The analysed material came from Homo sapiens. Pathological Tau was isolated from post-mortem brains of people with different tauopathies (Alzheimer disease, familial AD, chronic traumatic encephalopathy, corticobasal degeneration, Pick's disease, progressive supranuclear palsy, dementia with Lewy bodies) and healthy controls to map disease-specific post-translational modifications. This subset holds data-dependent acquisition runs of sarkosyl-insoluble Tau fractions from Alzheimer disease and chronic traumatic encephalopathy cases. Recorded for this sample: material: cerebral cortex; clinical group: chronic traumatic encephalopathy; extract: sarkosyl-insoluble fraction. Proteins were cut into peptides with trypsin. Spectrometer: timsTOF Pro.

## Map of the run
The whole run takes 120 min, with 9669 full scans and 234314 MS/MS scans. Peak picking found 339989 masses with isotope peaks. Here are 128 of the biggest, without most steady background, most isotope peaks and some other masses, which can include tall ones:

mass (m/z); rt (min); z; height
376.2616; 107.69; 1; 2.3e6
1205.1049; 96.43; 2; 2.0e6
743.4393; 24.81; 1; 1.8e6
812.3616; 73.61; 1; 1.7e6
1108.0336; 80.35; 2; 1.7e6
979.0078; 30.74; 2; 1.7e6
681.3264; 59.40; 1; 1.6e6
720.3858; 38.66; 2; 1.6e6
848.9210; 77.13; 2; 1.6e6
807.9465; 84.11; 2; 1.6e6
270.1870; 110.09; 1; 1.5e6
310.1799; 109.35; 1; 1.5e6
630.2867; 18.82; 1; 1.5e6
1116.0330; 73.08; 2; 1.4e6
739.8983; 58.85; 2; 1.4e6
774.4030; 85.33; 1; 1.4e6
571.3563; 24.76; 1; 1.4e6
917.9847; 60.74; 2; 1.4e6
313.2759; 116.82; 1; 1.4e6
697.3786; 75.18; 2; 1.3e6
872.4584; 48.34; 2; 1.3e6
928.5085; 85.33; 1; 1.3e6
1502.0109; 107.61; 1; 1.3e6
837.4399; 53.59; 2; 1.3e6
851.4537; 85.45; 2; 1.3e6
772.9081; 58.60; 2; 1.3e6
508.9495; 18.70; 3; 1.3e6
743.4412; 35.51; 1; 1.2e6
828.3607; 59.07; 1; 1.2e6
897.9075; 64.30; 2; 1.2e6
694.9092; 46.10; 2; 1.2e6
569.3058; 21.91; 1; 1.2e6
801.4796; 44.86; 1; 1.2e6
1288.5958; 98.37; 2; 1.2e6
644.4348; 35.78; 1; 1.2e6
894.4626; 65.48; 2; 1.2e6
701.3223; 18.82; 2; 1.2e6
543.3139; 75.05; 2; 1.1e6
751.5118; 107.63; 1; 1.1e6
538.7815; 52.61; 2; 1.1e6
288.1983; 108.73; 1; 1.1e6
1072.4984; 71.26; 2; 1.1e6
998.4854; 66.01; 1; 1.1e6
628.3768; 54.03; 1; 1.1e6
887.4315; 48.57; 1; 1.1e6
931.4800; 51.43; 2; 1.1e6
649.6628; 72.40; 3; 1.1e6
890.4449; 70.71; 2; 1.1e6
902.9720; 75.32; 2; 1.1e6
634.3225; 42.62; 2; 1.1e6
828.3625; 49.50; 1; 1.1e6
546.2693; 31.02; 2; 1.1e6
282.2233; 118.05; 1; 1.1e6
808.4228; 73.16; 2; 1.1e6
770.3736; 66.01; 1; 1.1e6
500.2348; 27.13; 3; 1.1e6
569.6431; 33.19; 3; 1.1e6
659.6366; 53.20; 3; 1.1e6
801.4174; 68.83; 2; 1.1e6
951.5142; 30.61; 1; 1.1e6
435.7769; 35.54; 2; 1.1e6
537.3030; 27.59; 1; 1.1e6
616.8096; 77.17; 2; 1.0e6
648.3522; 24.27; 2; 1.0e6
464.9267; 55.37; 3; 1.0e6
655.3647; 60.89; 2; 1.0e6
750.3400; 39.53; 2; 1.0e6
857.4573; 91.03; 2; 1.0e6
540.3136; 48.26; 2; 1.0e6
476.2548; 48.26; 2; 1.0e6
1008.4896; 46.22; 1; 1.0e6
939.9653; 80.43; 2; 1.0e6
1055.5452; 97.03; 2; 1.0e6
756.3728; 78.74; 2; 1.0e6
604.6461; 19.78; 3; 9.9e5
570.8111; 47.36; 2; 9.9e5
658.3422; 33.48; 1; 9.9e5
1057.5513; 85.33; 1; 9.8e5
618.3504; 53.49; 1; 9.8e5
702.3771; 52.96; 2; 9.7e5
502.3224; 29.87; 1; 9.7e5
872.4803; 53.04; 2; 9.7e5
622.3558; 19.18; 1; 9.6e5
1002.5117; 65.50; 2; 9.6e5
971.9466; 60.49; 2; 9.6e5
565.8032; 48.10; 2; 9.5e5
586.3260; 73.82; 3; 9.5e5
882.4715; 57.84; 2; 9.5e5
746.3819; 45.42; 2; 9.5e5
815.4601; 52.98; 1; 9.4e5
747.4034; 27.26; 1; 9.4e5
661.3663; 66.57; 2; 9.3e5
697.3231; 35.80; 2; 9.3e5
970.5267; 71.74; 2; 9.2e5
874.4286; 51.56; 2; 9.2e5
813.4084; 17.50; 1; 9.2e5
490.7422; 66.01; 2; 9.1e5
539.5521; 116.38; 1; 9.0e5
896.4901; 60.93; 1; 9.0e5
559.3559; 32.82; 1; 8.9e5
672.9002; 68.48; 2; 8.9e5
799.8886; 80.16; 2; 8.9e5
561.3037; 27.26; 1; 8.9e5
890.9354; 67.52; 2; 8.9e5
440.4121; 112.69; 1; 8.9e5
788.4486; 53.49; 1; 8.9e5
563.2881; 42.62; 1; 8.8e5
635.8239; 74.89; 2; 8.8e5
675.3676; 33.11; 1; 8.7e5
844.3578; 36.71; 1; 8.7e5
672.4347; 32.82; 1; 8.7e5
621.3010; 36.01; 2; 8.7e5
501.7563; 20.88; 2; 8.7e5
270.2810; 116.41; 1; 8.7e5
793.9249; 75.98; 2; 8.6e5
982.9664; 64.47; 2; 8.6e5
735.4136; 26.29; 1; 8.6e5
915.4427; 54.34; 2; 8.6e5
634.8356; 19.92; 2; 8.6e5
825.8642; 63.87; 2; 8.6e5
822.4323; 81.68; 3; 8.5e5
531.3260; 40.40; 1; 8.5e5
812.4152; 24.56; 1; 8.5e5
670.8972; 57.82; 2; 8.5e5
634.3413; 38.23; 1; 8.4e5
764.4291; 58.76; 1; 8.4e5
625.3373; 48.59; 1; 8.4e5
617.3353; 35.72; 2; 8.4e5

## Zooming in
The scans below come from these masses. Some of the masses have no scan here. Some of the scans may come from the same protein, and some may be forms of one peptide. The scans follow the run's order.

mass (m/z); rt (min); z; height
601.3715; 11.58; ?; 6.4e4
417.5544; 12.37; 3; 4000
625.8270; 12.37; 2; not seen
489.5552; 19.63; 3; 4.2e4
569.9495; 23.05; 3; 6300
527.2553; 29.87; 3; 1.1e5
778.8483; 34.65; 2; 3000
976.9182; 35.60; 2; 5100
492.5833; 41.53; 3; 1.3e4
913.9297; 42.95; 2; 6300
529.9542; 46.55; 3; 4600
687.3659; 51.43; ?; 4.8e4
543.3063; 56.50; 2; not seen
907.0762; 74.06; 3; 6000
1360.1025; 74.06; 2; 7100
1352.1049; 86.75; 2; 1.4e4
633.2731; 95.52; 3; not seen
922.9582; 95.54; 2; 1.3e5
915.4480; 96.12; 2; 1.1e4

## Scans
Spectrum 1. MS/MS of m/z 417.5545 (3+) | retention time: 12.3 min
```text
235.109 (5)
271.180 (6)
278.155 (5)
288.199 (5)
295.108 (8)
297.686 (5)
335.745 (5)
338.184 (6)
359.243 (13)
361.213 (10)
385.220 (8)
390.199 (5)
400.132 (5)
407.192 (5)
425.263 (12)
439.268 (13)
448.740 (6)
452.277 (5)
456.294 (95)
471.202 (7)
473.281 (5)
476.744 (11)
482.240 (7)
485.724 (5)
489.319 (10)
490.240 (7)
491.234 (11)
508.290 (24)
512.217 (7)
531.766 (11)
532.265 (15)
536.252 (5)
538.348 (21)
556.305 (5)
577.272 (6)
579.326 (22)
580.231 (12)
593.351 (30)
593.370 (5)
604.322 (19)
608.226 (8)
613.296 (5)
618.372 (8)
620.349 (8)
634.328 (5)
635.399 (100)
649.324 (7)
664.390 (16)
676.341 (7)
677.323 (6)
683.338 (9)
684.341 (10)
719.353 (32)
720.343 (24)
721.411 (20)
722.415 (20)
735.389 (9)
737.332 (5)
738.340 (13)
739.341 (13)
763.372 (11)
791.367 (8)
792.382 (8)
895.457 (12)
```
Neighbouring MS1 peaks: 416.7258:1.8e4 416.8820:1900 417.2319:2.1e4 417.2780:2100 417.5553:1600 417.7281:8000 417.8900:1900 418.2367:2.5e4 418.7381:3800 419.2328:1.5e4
Peaks accounted for: a3 (271.18); b4-H2O (338.18); y3 (359.24); y7^2+ (361.21); y4-NH3 (439.27); y4 (456.29); y9^2+ (476.74); y10-NH3^2+ (532.27); y5 (593.35); y6 (664.39); y7 (721.41); y8 (895.46)
Call: AVQGC[Propionamide]GAHPAIR
Reliability: secure, 99%
Close rivals: none

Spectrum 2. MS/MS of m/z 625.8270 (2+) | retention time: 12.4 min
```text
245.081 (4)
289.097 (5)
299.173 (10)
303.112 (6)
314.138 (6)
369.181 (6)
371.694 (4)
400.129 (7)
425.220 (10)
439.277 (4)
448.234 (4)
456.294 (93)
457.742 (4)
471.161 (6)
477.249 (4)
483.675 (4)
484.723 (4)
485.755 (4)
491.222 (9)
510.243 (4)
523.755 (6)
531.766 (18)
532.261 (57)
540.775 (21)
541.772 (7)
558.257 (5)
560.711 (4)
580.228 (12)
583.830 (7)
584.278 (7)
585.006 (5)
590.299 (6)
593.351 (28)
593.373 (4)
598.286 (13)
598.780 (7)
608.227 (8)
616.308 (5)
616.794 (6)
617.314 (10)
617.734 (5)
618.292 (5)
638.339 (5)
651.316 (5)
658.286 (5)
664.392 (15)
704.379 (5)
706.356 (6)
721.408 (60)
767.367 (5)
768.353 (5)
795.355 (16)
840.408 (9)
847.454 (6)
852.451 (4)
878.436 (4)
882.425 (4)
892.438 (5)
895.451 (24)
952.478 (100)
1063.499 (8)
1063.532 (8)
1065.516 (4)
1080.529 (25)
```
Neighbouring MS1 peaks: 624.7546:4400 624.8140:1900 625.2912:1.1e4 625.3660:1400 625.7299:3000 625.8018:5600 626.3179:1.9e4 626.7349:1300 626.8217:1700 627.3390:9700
Same neutral mass as scan 1, in a different charge state and at about the same time. Shared peaks include scan 1's y4, y5, y6, y7 and y8.
Peaks accounted for: int(GC[Propionamide]G) (289.10); b3 (299.17); int(C[Propionamide]GA) (303.11); y8^2+ (448.23); y4 (456.29); y10-NH3^2+ (532.26); y10^2+ (540.78); y11^2+ (590.30); y5 (593.35); precursor-NH3^2+ (617.31); b7 (658.29); y6 (664.39); y7-NH3 (704.38); y7 (721.41); b8 (795.36); y8-NH3 (878.44); y8 (895.45); y9 (952.48); y10-NH3 (1063.50); y10 (1080.53)
Call: AVQGC[Propionamide]GAHPAIR
Reliability: secure, 99%
Close rivals: none

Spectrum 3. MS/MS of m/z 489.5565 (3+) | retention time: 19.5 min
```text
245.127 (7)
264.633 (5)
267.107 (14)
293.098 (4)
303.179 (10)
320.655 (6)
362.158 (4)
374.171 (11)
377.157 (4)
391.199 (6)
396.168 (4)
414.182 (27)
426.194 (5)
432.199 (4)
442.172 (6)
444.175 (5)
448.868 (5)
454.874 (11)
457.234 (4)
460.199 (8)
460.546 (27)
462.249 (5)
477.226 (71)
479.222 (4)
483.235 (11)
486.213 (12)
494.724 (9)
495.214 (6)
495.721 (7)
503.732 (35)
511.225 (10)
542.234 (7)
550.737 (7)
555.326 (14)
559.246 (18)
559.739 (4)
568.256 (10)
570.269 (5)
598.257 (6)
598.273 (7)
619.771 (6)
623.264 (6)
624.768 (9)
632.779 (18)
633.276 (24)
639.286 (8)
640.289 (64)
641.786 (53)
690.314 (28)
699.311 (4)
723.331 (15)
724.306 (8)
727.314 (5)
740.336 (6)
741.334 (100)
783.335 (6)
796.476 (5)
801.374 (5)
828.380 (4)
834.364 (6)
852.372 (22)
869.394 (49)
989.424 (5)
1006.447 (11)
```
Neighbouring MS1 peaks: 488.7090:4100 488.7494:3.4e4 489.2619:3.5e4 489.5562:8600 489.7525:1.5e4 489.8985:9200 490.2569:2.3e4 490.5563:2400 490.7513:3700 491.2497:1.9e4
Peaks accounted for: int(PF) (245.13); int(EH) (267.11); y2 (303.18); int(PFE) (374.17); b7^2+ (414.18); y6-H2O^2+ (426.19); y3-NH3 (460.20); y10^3+ (460.55); y3 (477.23); y7-H2O^2+ (494.72); y7-NH3^2+ (495.21); b8^2+ (495.72); y7^2+ (503.73); int(FEHQ) (542.23); y8-H2O^2+ (559.25); y8-NH3^2+ (559.74); y8^2+ (568.26); a5 (570.27); b5 (598.26); y4-NH3 (623.26); y9-H2O^2+ (632.78); y9-NH3^2+ (633.28); int(PFEHQ) (639.29); y4 (640.29); y9^2+ (641.79); y10^2+ (690.31); y5-H2O (723.33); y5-NH3 (724.31); int(PFEHQT) (740.34); y5 (741.33); y6-NH3 (852.37); y6 (869.39); y7-NH3 (989.42); y7 (1006.45)
Call: SPFEHQTYC[Propionamide]QR
Reliability: secure, 99%
Close rivals: none

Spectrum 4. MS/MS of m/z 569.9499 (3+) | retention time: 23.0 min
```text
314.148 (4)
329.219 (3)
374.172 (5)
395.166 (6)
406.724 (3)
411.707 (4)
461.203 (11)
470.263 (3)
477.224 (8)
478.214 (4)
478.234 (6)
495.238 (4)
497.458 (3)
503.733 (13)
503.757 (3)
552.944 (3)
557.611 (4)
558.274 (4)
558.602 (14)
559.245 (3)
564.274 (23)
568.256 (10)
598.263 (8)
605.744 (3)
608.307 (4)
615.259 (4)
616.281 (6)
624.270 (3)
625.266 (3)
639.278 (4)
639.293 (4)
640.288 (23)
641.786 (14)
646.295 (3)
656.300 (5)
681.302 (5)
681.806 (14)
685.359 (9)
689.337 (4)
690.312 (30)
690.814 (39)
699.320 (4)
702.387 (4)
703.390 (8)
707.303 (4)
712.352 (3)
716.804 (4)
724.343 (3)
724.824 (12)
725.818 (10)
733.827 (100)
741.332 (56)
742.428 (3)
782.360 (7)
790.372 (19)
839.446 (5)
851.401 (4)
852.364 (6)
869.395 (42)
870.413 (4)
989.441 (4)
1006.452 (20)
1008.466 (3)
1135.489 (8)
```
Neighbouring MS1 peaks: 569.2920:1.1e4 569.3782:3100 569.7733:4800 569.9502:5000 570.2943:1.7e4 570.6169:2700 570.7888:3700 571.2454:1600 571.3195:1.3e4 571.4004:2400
Against scan 3, this peptide measures about 241.18 Da heavier. Recurring here: scan 3's y4, y5, y6, y7, y7^2+, y8^2+, y9^2+ and y10^2+. Shifted by that mass: scan 3's b5 to 839.45 (b7 here).
Peaks accounted for: b3 (329.22); int(PFE) (374.17); int(EHQ) (395.17); b7-NH3^2+ (411.71); int(SPFE) (461.20); y3 (477.22); y7^2+ (503.73); y8-H2O^2+ (559.25); precursor-NH3^3+ (564.27); y8^2+ (568.26); int(PFEHQ) (639.29); y4 (640.29); y9^2+ (641.79); y10-H2O^2+ (681.30); y10-NH3^2+ (681.81); b6-NH3 (685.36); y10^2+ (690.31); y10^2+ M+1 (690.81); b6 (702.39); y11-H2O^2+ (724.82); y11^2+ (733.83); y5 (741.33); y12^2+ (790.37); b7 (839.45); y6-NH3 (852.36); y6 (869.40); y7 (1006.45); y8 (1135.49)
Call: KISPFEHQTYC[Propionamide]QR
Reliability: secure, 99%
Close rivals: none

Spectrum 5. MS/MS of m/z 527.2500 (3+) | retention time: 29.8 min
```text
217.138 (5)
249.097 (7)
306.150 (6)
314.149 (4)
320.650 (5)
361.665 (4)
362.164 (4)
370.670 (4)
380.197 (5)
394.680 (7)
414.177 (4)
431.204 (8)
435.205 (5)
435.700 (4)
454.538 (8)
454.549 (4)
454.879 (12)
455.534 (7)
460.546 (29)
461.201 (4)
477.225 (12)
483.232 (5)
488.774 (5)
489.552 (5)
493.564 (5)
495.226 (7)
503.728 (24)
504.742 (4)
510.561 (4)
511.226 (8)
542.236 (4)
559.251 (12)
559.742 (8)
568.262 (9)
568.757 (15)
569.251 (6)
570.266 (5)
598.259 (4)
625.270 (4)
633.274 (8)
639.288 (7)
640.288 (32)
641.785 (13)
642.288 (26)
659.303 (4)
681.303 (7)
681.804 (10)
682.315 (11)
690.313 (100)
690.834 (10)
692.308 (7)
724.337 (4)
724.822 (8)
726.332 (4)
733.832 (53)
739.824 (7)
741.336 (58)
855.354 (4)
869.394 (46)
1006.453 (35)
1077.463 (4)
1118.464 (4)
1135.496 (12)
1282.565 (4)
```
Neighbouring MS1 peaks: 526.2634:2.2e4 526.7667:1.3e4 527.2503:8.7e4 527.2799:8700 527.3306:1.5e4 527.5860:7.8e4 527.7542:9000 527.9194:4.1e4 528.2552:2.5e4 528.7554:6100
Relative to scan 3, the neutral mass is about 113.08 Da heavier. Shared peaks include that scan's y4, y5, y6, y7, y7^2+, y9^2+, y10^2+ and y10^3+.
Peaks accounted for: y4^2+ (320.65); y5-H2O^2+ (362.16); int(FEH) (414.18); y6^2+ (435.21); y10^3+ (460.55); int(SPFE) (461.20); y3 (477.23); y11^3+ (489.55); y7^2+ (503.73); int(FEHQ) (542.24); y8-H2O^2+ (559.25); y8-NH3^2+ (559.74); y9-NH3^2+ (633.27); b10^2+ (639.29); y4 (640.29); y9^2+ (641.79); y10-H2O^2+ (681.30); y10-NH3^2+ (681.80); y10^2+ (690.31); y11-H2O^2+ (724.82); y11^2+ (733.83); y5 (741.34); y6 (869.39); y7 (1006.45); y8-NH3 (1118.46); y8 (1135.50); y9 (1282.57)
Call: ISPFEHQTYC[Propionamide]QR
Reliability: secure, 99%
Close rivals: none

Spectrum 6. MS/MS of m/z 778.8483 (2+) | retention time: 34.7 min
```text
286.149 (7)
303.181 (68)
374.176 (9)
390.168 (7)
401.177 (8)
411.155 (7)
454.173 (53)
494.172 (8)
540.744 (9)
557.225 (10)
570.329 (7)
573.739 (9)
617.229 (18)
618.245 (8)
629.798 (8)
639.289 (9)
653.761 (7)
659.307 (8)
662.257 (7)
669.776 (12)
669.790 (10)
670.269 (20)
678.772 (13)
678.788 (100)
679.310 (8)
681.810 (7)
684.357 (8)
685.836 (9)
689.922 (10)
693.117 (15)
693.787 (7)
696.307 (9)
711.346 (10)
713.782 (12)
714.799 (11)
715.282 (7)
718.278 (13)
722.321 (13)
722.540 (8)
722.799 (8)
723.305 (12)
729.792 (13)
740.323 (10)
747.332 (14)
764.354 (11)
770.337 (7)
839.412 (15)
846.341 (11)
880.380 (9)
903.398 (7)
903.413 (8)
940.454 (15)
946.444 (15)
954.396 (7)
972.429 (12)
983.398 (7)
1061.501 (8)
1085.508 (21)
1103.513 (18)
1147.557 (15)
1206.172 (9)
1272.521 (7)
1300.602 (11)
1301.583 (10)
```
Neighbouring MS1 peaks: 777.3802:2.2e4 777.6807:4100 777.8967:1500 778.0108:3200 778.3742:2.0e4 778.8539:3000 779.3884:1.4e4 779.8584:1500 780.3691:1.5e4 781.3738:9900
Against scan 5, the neutral mass is about 23.05 Da lighter. Moved by the same mass: scan 5's y3 to 454.17, y4 to 617.23, y5 to 718.28, y6 to 846.34, y7 to 983.40.
Peaks accounted for: y2-NH3 (286.15); y2 (303.18); y3 (454.17); y4 (617.23); int(PFEHQ) (639.29); y10-H2O^2+ (669.78); y10-NH3^2+ (670.27); y10^2+ (678.79); b6 (711.35); y11-NH3^2+ (713.78); y5 (718.28); precursor-NH3^2+ (770.34); b7 (839.41); y6 (846.34); b8 (940.45); y7 (983.40); b9-H2O (1085.51); b9 (1103.51)
Call: ISPFEHQTYC[Trioxidation]QR
Reliability: probable, 90%
Close rivals: none

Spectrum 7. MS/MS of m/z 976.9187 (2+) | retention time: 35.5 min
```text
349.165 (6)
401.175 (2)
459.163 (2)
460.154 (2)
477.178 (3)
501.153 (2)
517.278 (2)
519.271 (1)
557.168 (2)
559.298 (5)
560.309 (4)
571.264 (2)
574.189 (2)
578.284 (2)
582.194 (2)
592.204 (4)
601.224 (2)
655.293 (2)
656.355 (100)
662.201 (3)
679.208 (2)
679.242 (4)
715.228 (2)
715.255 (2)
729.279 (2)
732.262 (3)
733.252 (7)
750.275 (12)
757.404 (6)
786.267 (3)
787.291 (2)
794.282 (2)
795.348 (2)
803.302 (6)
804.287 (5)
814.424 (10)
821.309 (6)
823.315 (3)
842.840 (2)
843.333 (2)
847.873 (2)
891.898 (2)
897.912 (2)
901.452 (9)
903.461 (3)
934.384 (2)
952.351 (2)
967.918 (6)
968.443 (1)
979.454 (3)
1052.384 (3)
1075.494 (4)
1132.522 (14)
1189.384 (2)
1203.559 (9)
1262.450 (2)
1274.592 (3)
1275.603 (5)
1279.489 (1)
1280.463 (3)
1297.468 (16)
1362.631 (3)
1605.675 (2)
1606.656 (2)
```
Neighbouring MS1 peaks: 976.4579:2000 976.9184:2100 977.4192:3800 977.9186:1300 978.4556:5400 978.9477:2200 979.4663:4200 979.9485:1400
Peaks accounted for: y2 (349.17); b5-H2O (459.16); b5-NH3 (460.15); b5 (477.18); y4 (559.30); b6-H2O (574.19); b6 (592.20); y5 (656.36); b7-NH3 (662.20); b7 (679.24); b8-H2O (732.26); b8-NH3 (733.25); b8 (750.28); y6 (757.40); y15-H2O^2+ (795.35); b9-H2O (803.30); b9-NH3 (804.29); y7 (814.42); b9 (821.31); y16^2+ (847.87); y8 (901.45); precursor-H2O^2+ (967.92); b11 (1052.38); y9 (1075.49); y10 (1132.52); y11 (1203.56); y12 (1274.59); y12 M+1 (1275.60); b14-H2O (1279.49); b14-NH3 (1280.46); b14 (1297.47)
Call: GNSSMDSAAGC[Propionamide]SGTPPIC[Propionamide]R
Reliability: secure, 99%
Close rivals: none

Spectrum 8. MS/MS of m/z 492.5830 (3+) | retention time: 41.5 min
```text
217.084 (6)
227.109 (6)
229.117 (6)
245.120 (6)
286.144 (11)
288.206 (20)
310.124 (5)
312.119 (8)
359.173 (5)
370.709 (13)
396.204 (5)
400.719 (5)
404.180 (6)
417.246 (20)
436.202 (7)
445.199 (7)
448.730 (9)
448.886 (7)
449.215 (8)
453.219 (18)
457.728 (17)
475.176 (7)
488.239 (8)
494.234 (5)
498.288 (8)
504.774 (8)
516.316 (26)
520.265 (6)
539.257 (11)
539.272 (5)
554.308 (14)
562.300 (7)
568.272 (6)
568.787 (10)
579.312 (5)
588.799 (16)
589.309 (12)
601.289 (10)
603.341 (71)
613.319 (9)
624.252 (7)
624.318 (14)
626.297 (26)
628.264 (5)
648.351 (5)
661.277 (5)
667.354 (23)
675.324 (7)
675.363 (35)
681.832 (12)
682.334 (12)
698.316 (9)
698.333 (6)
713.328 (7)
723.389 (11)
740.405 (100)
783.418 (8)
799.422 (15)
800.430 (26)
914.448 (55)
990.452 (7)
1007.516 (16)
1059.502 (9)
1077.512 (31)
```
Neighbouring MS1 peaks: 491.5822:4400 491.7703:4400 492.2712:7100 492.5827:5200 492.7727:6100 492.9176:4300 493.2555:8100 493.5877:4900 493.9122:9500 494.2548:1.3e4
Peaks accounted for: b2 (229.12); y2 (288.21); y6^2+ (370.71); y3 (417.25); y7-H2O^2+ (448.73); y7-NH3^2+ (449.22); y7^2+ (457.73); int(YC[Propionamide]H) (475.18); y4 (516.32); y8^2+ (539.26); y9^2+ (588.80); y5 (603.34); y10^2+ (624.32); y11^2+ (681.83); y11^2+ M+1 (682.33); y6-NH3 (723.39); y6 (740.41); y7 (914.45); b9 (1059.50); y8 (1077.51)
Call: IDAVYC[Propionamide]HSVELR
Reliability: secure, 99%
Close rivals: none

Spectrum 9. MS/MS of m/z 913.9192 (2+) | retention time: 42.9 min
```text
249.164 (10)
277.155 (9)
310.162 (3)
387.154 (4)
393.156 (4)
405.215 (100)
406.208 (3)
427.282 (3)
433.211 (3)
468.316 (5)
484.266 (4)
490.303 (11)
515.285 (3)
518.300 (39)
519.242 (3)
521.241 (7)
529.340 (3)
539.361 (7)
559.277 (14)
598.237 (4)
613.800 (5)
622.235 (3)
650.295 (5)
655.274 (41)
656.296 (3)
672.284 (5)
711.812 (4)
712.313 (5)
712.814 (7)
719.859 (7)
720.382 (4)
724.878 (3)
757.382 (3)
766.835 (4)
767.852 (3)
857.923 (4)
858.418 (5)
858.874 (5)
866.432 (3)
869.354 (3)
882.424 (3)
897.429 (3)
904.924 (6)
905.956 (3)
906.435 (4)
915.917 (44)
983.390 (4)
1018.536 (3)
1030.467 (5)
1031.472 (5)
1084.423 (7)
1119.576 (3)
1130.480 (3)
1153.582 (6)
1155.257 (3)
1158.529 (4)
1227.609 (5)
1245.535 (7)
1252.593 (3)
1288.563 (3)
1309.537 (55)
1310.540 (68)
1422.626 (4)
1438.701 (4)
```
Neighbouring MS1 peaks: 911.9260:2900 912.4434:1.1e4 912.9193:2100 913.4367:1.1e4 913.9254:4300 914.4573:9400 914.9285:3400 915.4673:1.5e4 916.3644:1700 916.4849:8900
Peaks accounted for: a2 (249.16); b2 (277.16); b3 (405.22); a4 (490.30); b4 (518.30); y4 (521.24); y10-NH3^2+ (598.24); y11^2+ (655.27); y12^2+ (711.81); y12^2+ M+1 (712.31); y12^2+ M+2 (712.81); y13-H2O^2+ (766.84); precursor-H2O^2+ (904.92); y8 (983.39); y9 (1084.42); y11-CH4SO (1245.54); y11 (1309.54); y11 M+1 (1310.54); y12 (1422.63)
Call: LYQIPQTDM[Oxidation]AEC[Propionamide]AEK
Reliability: probable, 90%
Close rivals: none

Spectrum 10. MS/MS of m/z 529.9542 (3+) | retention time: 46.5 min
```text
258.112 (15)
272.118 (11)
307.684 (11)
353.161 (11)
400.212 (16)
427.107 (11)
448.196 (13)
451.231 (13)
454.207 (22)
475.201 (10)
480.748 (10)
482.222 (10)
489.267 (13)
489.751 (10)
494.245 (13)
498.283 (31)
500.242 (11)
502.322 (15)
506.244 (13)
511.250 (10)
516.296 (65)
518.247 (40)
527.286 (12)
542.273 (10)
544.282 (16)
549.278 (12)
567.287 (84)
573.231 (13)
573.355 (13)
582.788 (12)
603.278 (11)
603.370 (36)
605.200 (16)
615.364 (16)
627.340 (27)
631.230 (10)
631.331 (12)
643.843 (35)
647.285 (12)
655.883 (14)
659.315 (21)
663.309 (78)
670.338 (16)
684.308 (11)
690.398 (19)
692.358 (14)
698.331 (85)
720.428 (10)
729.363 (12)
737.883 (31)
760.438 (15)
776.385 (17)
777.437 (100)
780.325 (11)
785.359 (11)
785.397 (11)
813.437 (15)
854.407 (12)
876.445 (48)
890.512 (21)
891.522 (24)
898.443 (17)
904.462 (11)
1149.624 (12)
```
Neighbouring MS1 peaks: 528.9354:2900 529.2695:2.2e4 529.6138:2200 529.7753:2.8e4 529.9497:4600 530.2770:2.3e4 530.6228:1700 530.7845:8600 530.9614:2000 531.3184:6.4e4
Peaks accounted for: int(TSHQ) (454.21); y4 (502.32); b5-H2O (549.28); b5 (567.29); y5 (603.37); y11^2+ (643.84); a6 (670.34); y6 (690.40); b6 (698.33); y13-NH3^2+ (729.36); y13^2+ (737.88); y7 (777.44); y8 (890.51); y8 M+1 (891.52); b8 (898.44); y10 (1149.62)
Call: LTSHQMLSSTEILK
Reliability: secure, 99%
Close rivals: none

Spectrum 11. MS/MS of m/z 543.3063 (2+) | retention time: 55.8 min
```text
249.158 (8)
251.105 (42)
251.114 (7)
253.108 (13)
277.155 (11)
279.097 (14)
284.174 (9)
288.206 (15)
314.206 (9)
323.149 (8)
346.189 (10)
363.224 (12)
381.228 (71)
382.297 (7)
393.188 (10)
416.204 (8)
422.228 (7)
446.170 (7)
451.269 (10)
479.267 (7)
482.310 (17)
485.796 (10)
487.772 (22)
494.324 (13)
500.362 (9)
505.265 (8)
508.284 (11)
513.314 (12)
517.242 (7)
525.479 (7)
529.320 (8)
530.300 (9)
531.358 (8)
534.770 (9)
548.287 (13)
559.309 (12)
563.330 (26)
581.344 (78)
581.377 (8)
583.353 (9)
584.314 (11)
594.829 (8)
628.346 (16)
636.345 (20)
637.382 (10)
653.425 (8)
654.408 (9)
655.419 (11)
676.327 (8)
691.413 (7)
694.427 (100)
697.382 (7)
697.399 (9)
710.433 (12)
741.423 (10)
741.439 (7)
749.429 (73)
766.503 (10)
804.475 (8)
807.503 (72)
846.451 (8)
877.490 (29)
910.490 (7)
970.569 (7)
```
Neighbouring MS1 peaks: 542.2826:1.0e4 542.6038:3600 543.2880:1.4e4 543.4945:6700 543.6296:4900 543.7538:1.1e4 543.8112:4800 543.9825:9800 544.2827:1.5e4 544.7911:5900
Peaks accounted for: a2 (251.11); int(YL) (277.16); b2 (279.10); y2 (284.17); int(LLS) (314.21); y3 (381.23); y8^2+ (485.80); b4 (505.27); y5-H2O (563.33); y5 (581.34); y6 (694.43); y7 (807.50); y8 (970.57)
Call: N[Deamidated]YLLSLPHK
Reliability: secure, 99%
Close rivals: none

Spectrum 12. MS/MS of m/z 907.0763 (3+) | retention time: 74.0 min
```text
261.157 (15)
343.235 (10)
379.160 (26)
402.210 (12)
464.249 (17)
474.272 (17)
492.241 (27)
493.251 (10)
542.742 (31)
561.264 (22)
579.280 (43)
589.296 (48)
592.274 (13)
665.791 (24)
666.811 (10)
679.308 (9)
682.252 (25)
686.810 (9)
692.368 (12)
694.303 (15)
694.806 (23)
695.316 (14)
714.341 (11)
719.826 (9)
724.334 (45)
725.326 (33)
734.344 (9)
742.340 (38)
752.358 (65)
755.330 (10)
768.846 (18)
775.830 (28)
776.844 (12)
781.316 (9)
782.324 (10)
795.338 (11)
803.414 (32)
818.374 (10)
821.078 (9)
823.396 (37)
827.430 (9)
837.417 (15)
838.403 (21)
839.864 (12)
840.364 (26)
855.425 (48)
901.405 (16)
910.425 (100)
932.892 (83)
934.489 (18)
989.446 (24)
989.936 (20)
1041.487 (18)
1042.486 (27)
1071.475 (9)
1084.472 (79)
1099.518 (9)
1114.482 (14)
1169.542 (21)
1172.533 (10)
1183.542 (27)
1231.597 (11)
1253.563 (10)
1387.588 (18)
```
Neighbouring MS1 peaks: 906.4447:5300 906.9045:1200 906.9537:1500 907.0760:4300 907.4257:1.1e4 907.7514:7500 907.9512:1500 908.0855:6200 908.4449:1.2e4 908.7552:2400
Peaks accounted for: y2 (261.16); b3 (379.16); a4 (464.25); y4 (474.27); b4 (492.24); y9^2+ (542.74); b5-H2O (561.26); b5 (579.28); y5 (589.30); y10^2+ (592.27); y11^2+ (665.79); y12^2+ (694.30); y12^2+ M+1 (694.81); a6 (714.34); b6-H2O (724.33); y6-H2O (734.34); b6 (742.34); y6 (752.36); y13^2+ (775.83); y7 (823.40); a7 (827.43); b7-H2O (837.42); b7-NH3 (838.40); y15^2+ (839.86); b7 (855.43); precursor-NH3^3+ (901.41); y8 (910.43); y17^2+ (932.89); y18^2+ (989.45); b9 (1041.49); y9 (1084.47); y20^2+ (1114.48); b11 (1169.54); y10 (1183.54); y12 (1387.59)
Call: YTNLSYIGEGAYGM[Oxidation]VC[Propionamide]SAYDNVNK
Reliability: secure, 99%
Close rivals: none

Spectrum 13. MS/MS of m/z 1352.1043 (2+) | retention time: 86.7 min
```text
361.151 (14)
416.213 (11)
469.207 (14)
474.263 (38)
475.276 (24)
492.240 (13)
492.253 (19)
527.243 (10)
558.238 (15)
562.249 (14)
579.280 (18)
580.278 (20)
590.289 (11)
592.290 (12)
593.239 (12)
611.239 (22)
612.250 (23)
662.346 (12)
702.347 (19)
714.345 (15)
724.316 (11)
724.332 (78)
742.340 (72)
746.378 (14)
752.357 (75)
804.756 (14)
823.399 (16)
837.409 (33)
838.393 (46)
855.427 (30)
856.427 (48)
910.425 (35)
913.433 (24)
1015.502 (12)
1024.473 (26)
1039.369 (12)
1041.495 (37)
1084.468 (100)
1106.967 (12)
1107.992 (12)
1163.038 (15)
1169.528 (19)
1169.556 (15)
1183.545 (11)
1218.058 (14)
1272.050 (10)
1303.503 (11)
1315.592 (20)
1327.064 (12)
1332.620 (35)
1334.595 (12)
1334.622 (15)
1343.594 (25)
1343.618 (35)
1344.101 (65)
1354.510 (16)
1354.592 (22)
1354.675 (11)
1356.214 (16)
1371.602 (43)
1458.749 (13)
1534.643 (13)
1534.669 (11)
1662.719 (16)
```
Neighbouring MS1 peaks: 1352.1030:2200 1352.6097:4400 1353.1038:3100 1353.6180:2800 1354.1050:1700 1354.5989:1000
Relative to scan 12, the neutral mass is about 16.01 Da lighter. Recurring here: scan 12's b9, b11, y4, y6, y7, y8, y9 and y10. Moved by the same mass: scan 12's y12 to 1371.60.
Peaks accounted for: b3-H2O (361.15); int(TNLS) (416.21); y4 (474.26); b4 (492.24); b5-NH3 (562.25); b5 (579.28); a6 (714.35); b6-H2O (724.33); b6 (742.34); y6 (752.36); y7 (823.40); b7-H2O (837.41); b7-NH3 (838.39); b7 (855.43); y8 (910.43); b9-NH3 (1024.47); b9 (1041.50); y9 (1084.47); y21^2+ (1163.04); b11 (1169.56); y10 (1183.55); b12-NH3 (1315.59); b12 (1332.62); precursor-NH3^2+ (1343.59); precursor-NH3^2+ M+1 (1344.10); y12-NH3 (1354.59); y12 (1371.60); y13 (1534.67); y15 (1662.72)
Call: YTNLSYIGEGAYGMVC[Propionamide]SAYDNVNK
Reliability: secure, 99%
Close rivals: none

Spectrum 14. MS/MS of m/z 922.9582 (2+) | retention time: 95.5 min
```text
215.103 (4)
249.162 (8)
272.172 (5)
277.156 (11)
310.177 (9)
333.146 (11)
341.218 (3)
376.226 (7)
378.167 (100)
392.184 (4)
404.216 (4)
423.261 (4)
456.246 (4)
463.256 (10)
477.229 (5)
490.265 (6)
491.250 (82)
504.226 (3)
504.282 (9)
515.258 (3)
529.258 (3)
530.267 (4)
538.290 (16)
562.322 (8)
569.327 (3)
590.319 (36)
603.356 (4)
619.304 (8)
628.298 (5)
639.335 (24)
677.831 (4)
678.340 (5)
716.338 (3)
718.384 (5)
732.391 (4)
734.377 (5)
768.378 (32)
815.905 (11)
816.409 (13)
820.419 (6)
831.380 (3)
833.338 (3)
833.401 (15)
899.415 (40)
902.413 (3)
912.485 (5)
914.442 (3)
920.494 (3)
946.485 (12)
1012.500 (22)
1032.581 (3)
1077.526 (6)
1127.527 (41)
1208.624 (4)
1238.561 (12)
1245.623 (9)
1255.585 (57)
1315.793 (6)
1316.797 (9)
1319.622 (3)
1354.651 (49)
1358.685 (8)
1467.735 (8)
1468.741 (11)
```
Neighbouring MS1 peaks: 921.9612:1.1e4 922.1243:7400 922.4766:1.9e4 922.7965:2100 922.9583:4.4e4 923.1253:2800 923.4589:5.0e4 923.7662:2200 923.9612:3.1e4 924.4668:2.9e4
Peaks accounted for: b2 (215.10); int(YI-CO) (249.16); int(YI) (277.16); y2 (310.18); int(IVQ) (341.22); int(VYI) (376.23); b3 (378.17); int(DLY) (392.18); y3 (423.26); int(IVQD) (456.25); a4 (463.26); b4 (491.25); int(YIVQ) (504.28); y4 (538.29); a5 (562.32); b5 (590.32); y10^2+ (628.30); y5 (639.34); y11^2+ (677.83); b6 (718.38); y12^2+ (734.38); y6 (768.38); y13^2+ (815.91); y13^2+ M+1 (816.41); b7 (833.40); y7 (899.42); precursor-NH3^2+ (914.44); b8 (946.49); y8 (1012.50); b9 (1077.53); y9 (1127.53); y10-NH3 (1238.56); y10 (1255.59); y11 (1354.65); y12 (1467.74); y12 M+1 (1468.74)
Call: DVYIVQDLMETDLYK
Reliability: secure, 99%
Close rivals: none

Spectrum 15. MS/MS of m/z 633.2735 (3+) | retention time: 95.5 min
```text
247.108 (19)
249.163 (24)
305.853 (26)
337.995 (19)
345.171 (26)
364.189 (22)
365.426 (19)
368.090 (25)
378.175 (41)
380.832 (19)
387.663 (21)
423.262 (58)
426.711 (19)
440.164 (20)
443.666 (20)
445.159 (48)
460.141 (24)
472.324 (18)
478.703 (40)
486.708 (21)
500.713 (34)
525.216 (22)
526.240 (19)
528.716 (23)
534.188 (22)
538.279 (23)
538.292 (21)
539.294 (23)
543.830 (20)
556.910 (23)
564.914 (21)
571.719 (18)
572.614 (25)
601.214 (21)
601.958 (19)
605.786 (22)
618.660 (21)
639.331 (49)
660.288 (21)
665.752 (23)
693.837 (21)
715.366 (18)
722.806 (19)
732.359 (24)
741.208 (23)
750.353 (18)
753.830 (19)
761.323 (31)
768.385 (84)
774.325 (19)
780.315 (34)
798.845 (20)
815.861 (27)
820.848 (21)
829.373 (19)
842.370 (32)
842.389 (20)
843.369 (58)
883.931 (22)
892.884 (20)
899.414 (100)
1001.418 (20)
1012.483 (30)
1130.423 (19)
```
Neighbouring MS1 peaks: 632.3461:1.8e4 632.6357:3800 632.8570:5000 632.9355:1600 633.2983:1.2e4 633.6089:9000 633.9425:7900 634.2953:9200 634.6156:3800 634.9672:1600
Against scan 14, this peptide measures about 52.90 Da heavier. The peaks in common include scan 14's y3, y4, y5, y6, y7 and y8. Moved by the same mass, divided by the ion's charge: that scan's b9 to 1130.42, y13^2+ to 842.37.
Peaks accounted for: y3 (423.26); y4 (538.29); y5 (639.33); y6-H2O (750.35); y6 (768.39); y13^2+ (842.37); y7 (899.41); y8 (1012.48); b9 (1130.42)
Call: DVYIVQDLMETDLYK + an iron(III) ion in place of three protons (+52.911 Da) (site open)
Reliability: probable, 90%
Close rivals: none

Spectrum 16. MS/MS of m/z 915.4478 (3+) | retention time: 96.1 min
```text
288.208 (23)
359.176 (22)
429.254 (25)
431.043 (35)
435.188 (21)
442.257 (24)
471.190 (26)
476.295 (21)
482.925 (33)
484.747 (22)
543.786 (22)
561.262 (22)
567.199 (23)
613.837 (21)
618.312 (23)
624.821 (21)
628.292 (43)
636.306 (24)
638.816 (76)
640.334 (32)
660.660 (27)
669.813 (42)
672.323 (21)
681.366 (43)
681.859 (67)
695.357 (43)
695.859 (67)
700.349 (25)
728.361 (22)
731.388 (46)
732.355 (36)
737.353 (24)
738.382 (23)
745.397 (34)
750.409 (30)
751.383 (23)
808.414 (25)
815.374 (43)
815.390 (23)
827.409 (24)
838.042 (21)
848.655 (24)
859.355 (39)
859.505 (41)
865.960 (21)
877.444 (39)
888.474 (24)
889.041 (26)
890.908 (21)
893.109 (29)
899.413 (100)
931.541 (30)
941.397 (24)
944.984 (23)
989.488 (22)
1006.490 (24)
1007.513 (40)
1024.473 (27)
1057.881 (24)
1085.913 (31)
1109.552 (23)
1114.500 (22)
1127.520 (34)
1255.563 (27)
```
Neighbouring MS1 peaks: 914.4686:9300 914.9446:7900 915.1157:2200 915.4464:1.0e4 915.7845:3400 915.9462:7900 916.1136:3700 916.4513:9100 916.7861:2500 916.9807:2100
Peaks accounted for: no assignments
Call: unidentified

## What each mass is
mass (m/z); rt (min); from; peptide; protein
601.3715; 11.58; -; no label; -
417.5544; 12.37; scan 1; AVQGC[Propionamide]GAHPAIR; NF1
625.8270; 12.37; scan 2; AVQGC[Propionamide]GAHPAIR; NF1
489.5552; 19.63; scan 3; SPFEHQTYC[Propionamide]QR; MAPK1 (or a close relative)
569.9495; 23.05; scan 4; KISPFEHQTYC[Propionamide]QR; MAPK1 (or a close relative)
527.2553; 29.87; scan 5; ISPFEHQTYC[Propionamide]QR; MAPK1 (or a close relative)
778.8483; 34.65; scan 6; ISPFEHQTYC[Trioxidation]QR; MAPK1 (or a close relative)
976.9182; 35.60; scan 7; GNSSMDSAAGC[Propionamide]SGTPPIC[Propionamide]R; NF1
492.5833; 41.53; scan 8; IDAVYC[Propionamide]HSVELR; NF1
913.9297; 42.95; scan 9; LYQIPQTDM[Oxidation]AEC[Propionamide]AEK; NF1
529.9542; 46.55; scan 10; LTSHQMLSSTEILK; NF1
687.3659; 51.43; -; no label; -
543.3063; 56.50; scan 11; N[Deamidated]YLLSLPHK; MAPK1
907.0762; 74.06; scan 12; YTNLSYIGEGAYGM[Oxidation]VC[Propionamide]SAYDNVNK; MAPK1
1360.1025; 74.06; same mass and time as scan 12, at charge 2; YTNLSYIGEGAYGM[Oxidation]VC[Propionamide]SAYDNVNK; MAPK1
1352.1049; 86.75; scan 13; YTNLSYIGEGAYGMVC[Propionamide]SAYDNVNK; MAPK1
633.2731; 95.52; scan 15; DVYIVQDLMETDLYK + an iron(III) ion in place of three protons (+52.911 Da) (site open); MAPK1 (or a close relative)
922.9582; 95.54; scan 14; DVYIVQDLMETDLYK; MAPK1 (or a close relative)
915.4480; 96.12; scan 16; no label; -

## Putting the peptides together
- Scans 1, 2, 7, 8, 9 and 10: 5 peptides of Neurofibromin (NF1, P21359). These scans cover residues 234-248, 429-440, 450-461, 585-598 and 663-681 of its 2839 residues.
- Scans 3, 4, 5, 6, 11, 12, 13, 14 and 15: 6 peptides of Mitogen-activated protein kinase 1 (MAPK1, P28482). These scans cover residues 25-48, 55-67, 100-114 and 262-270 of its 360 residues. 4 of the peptides could also come from a close relative.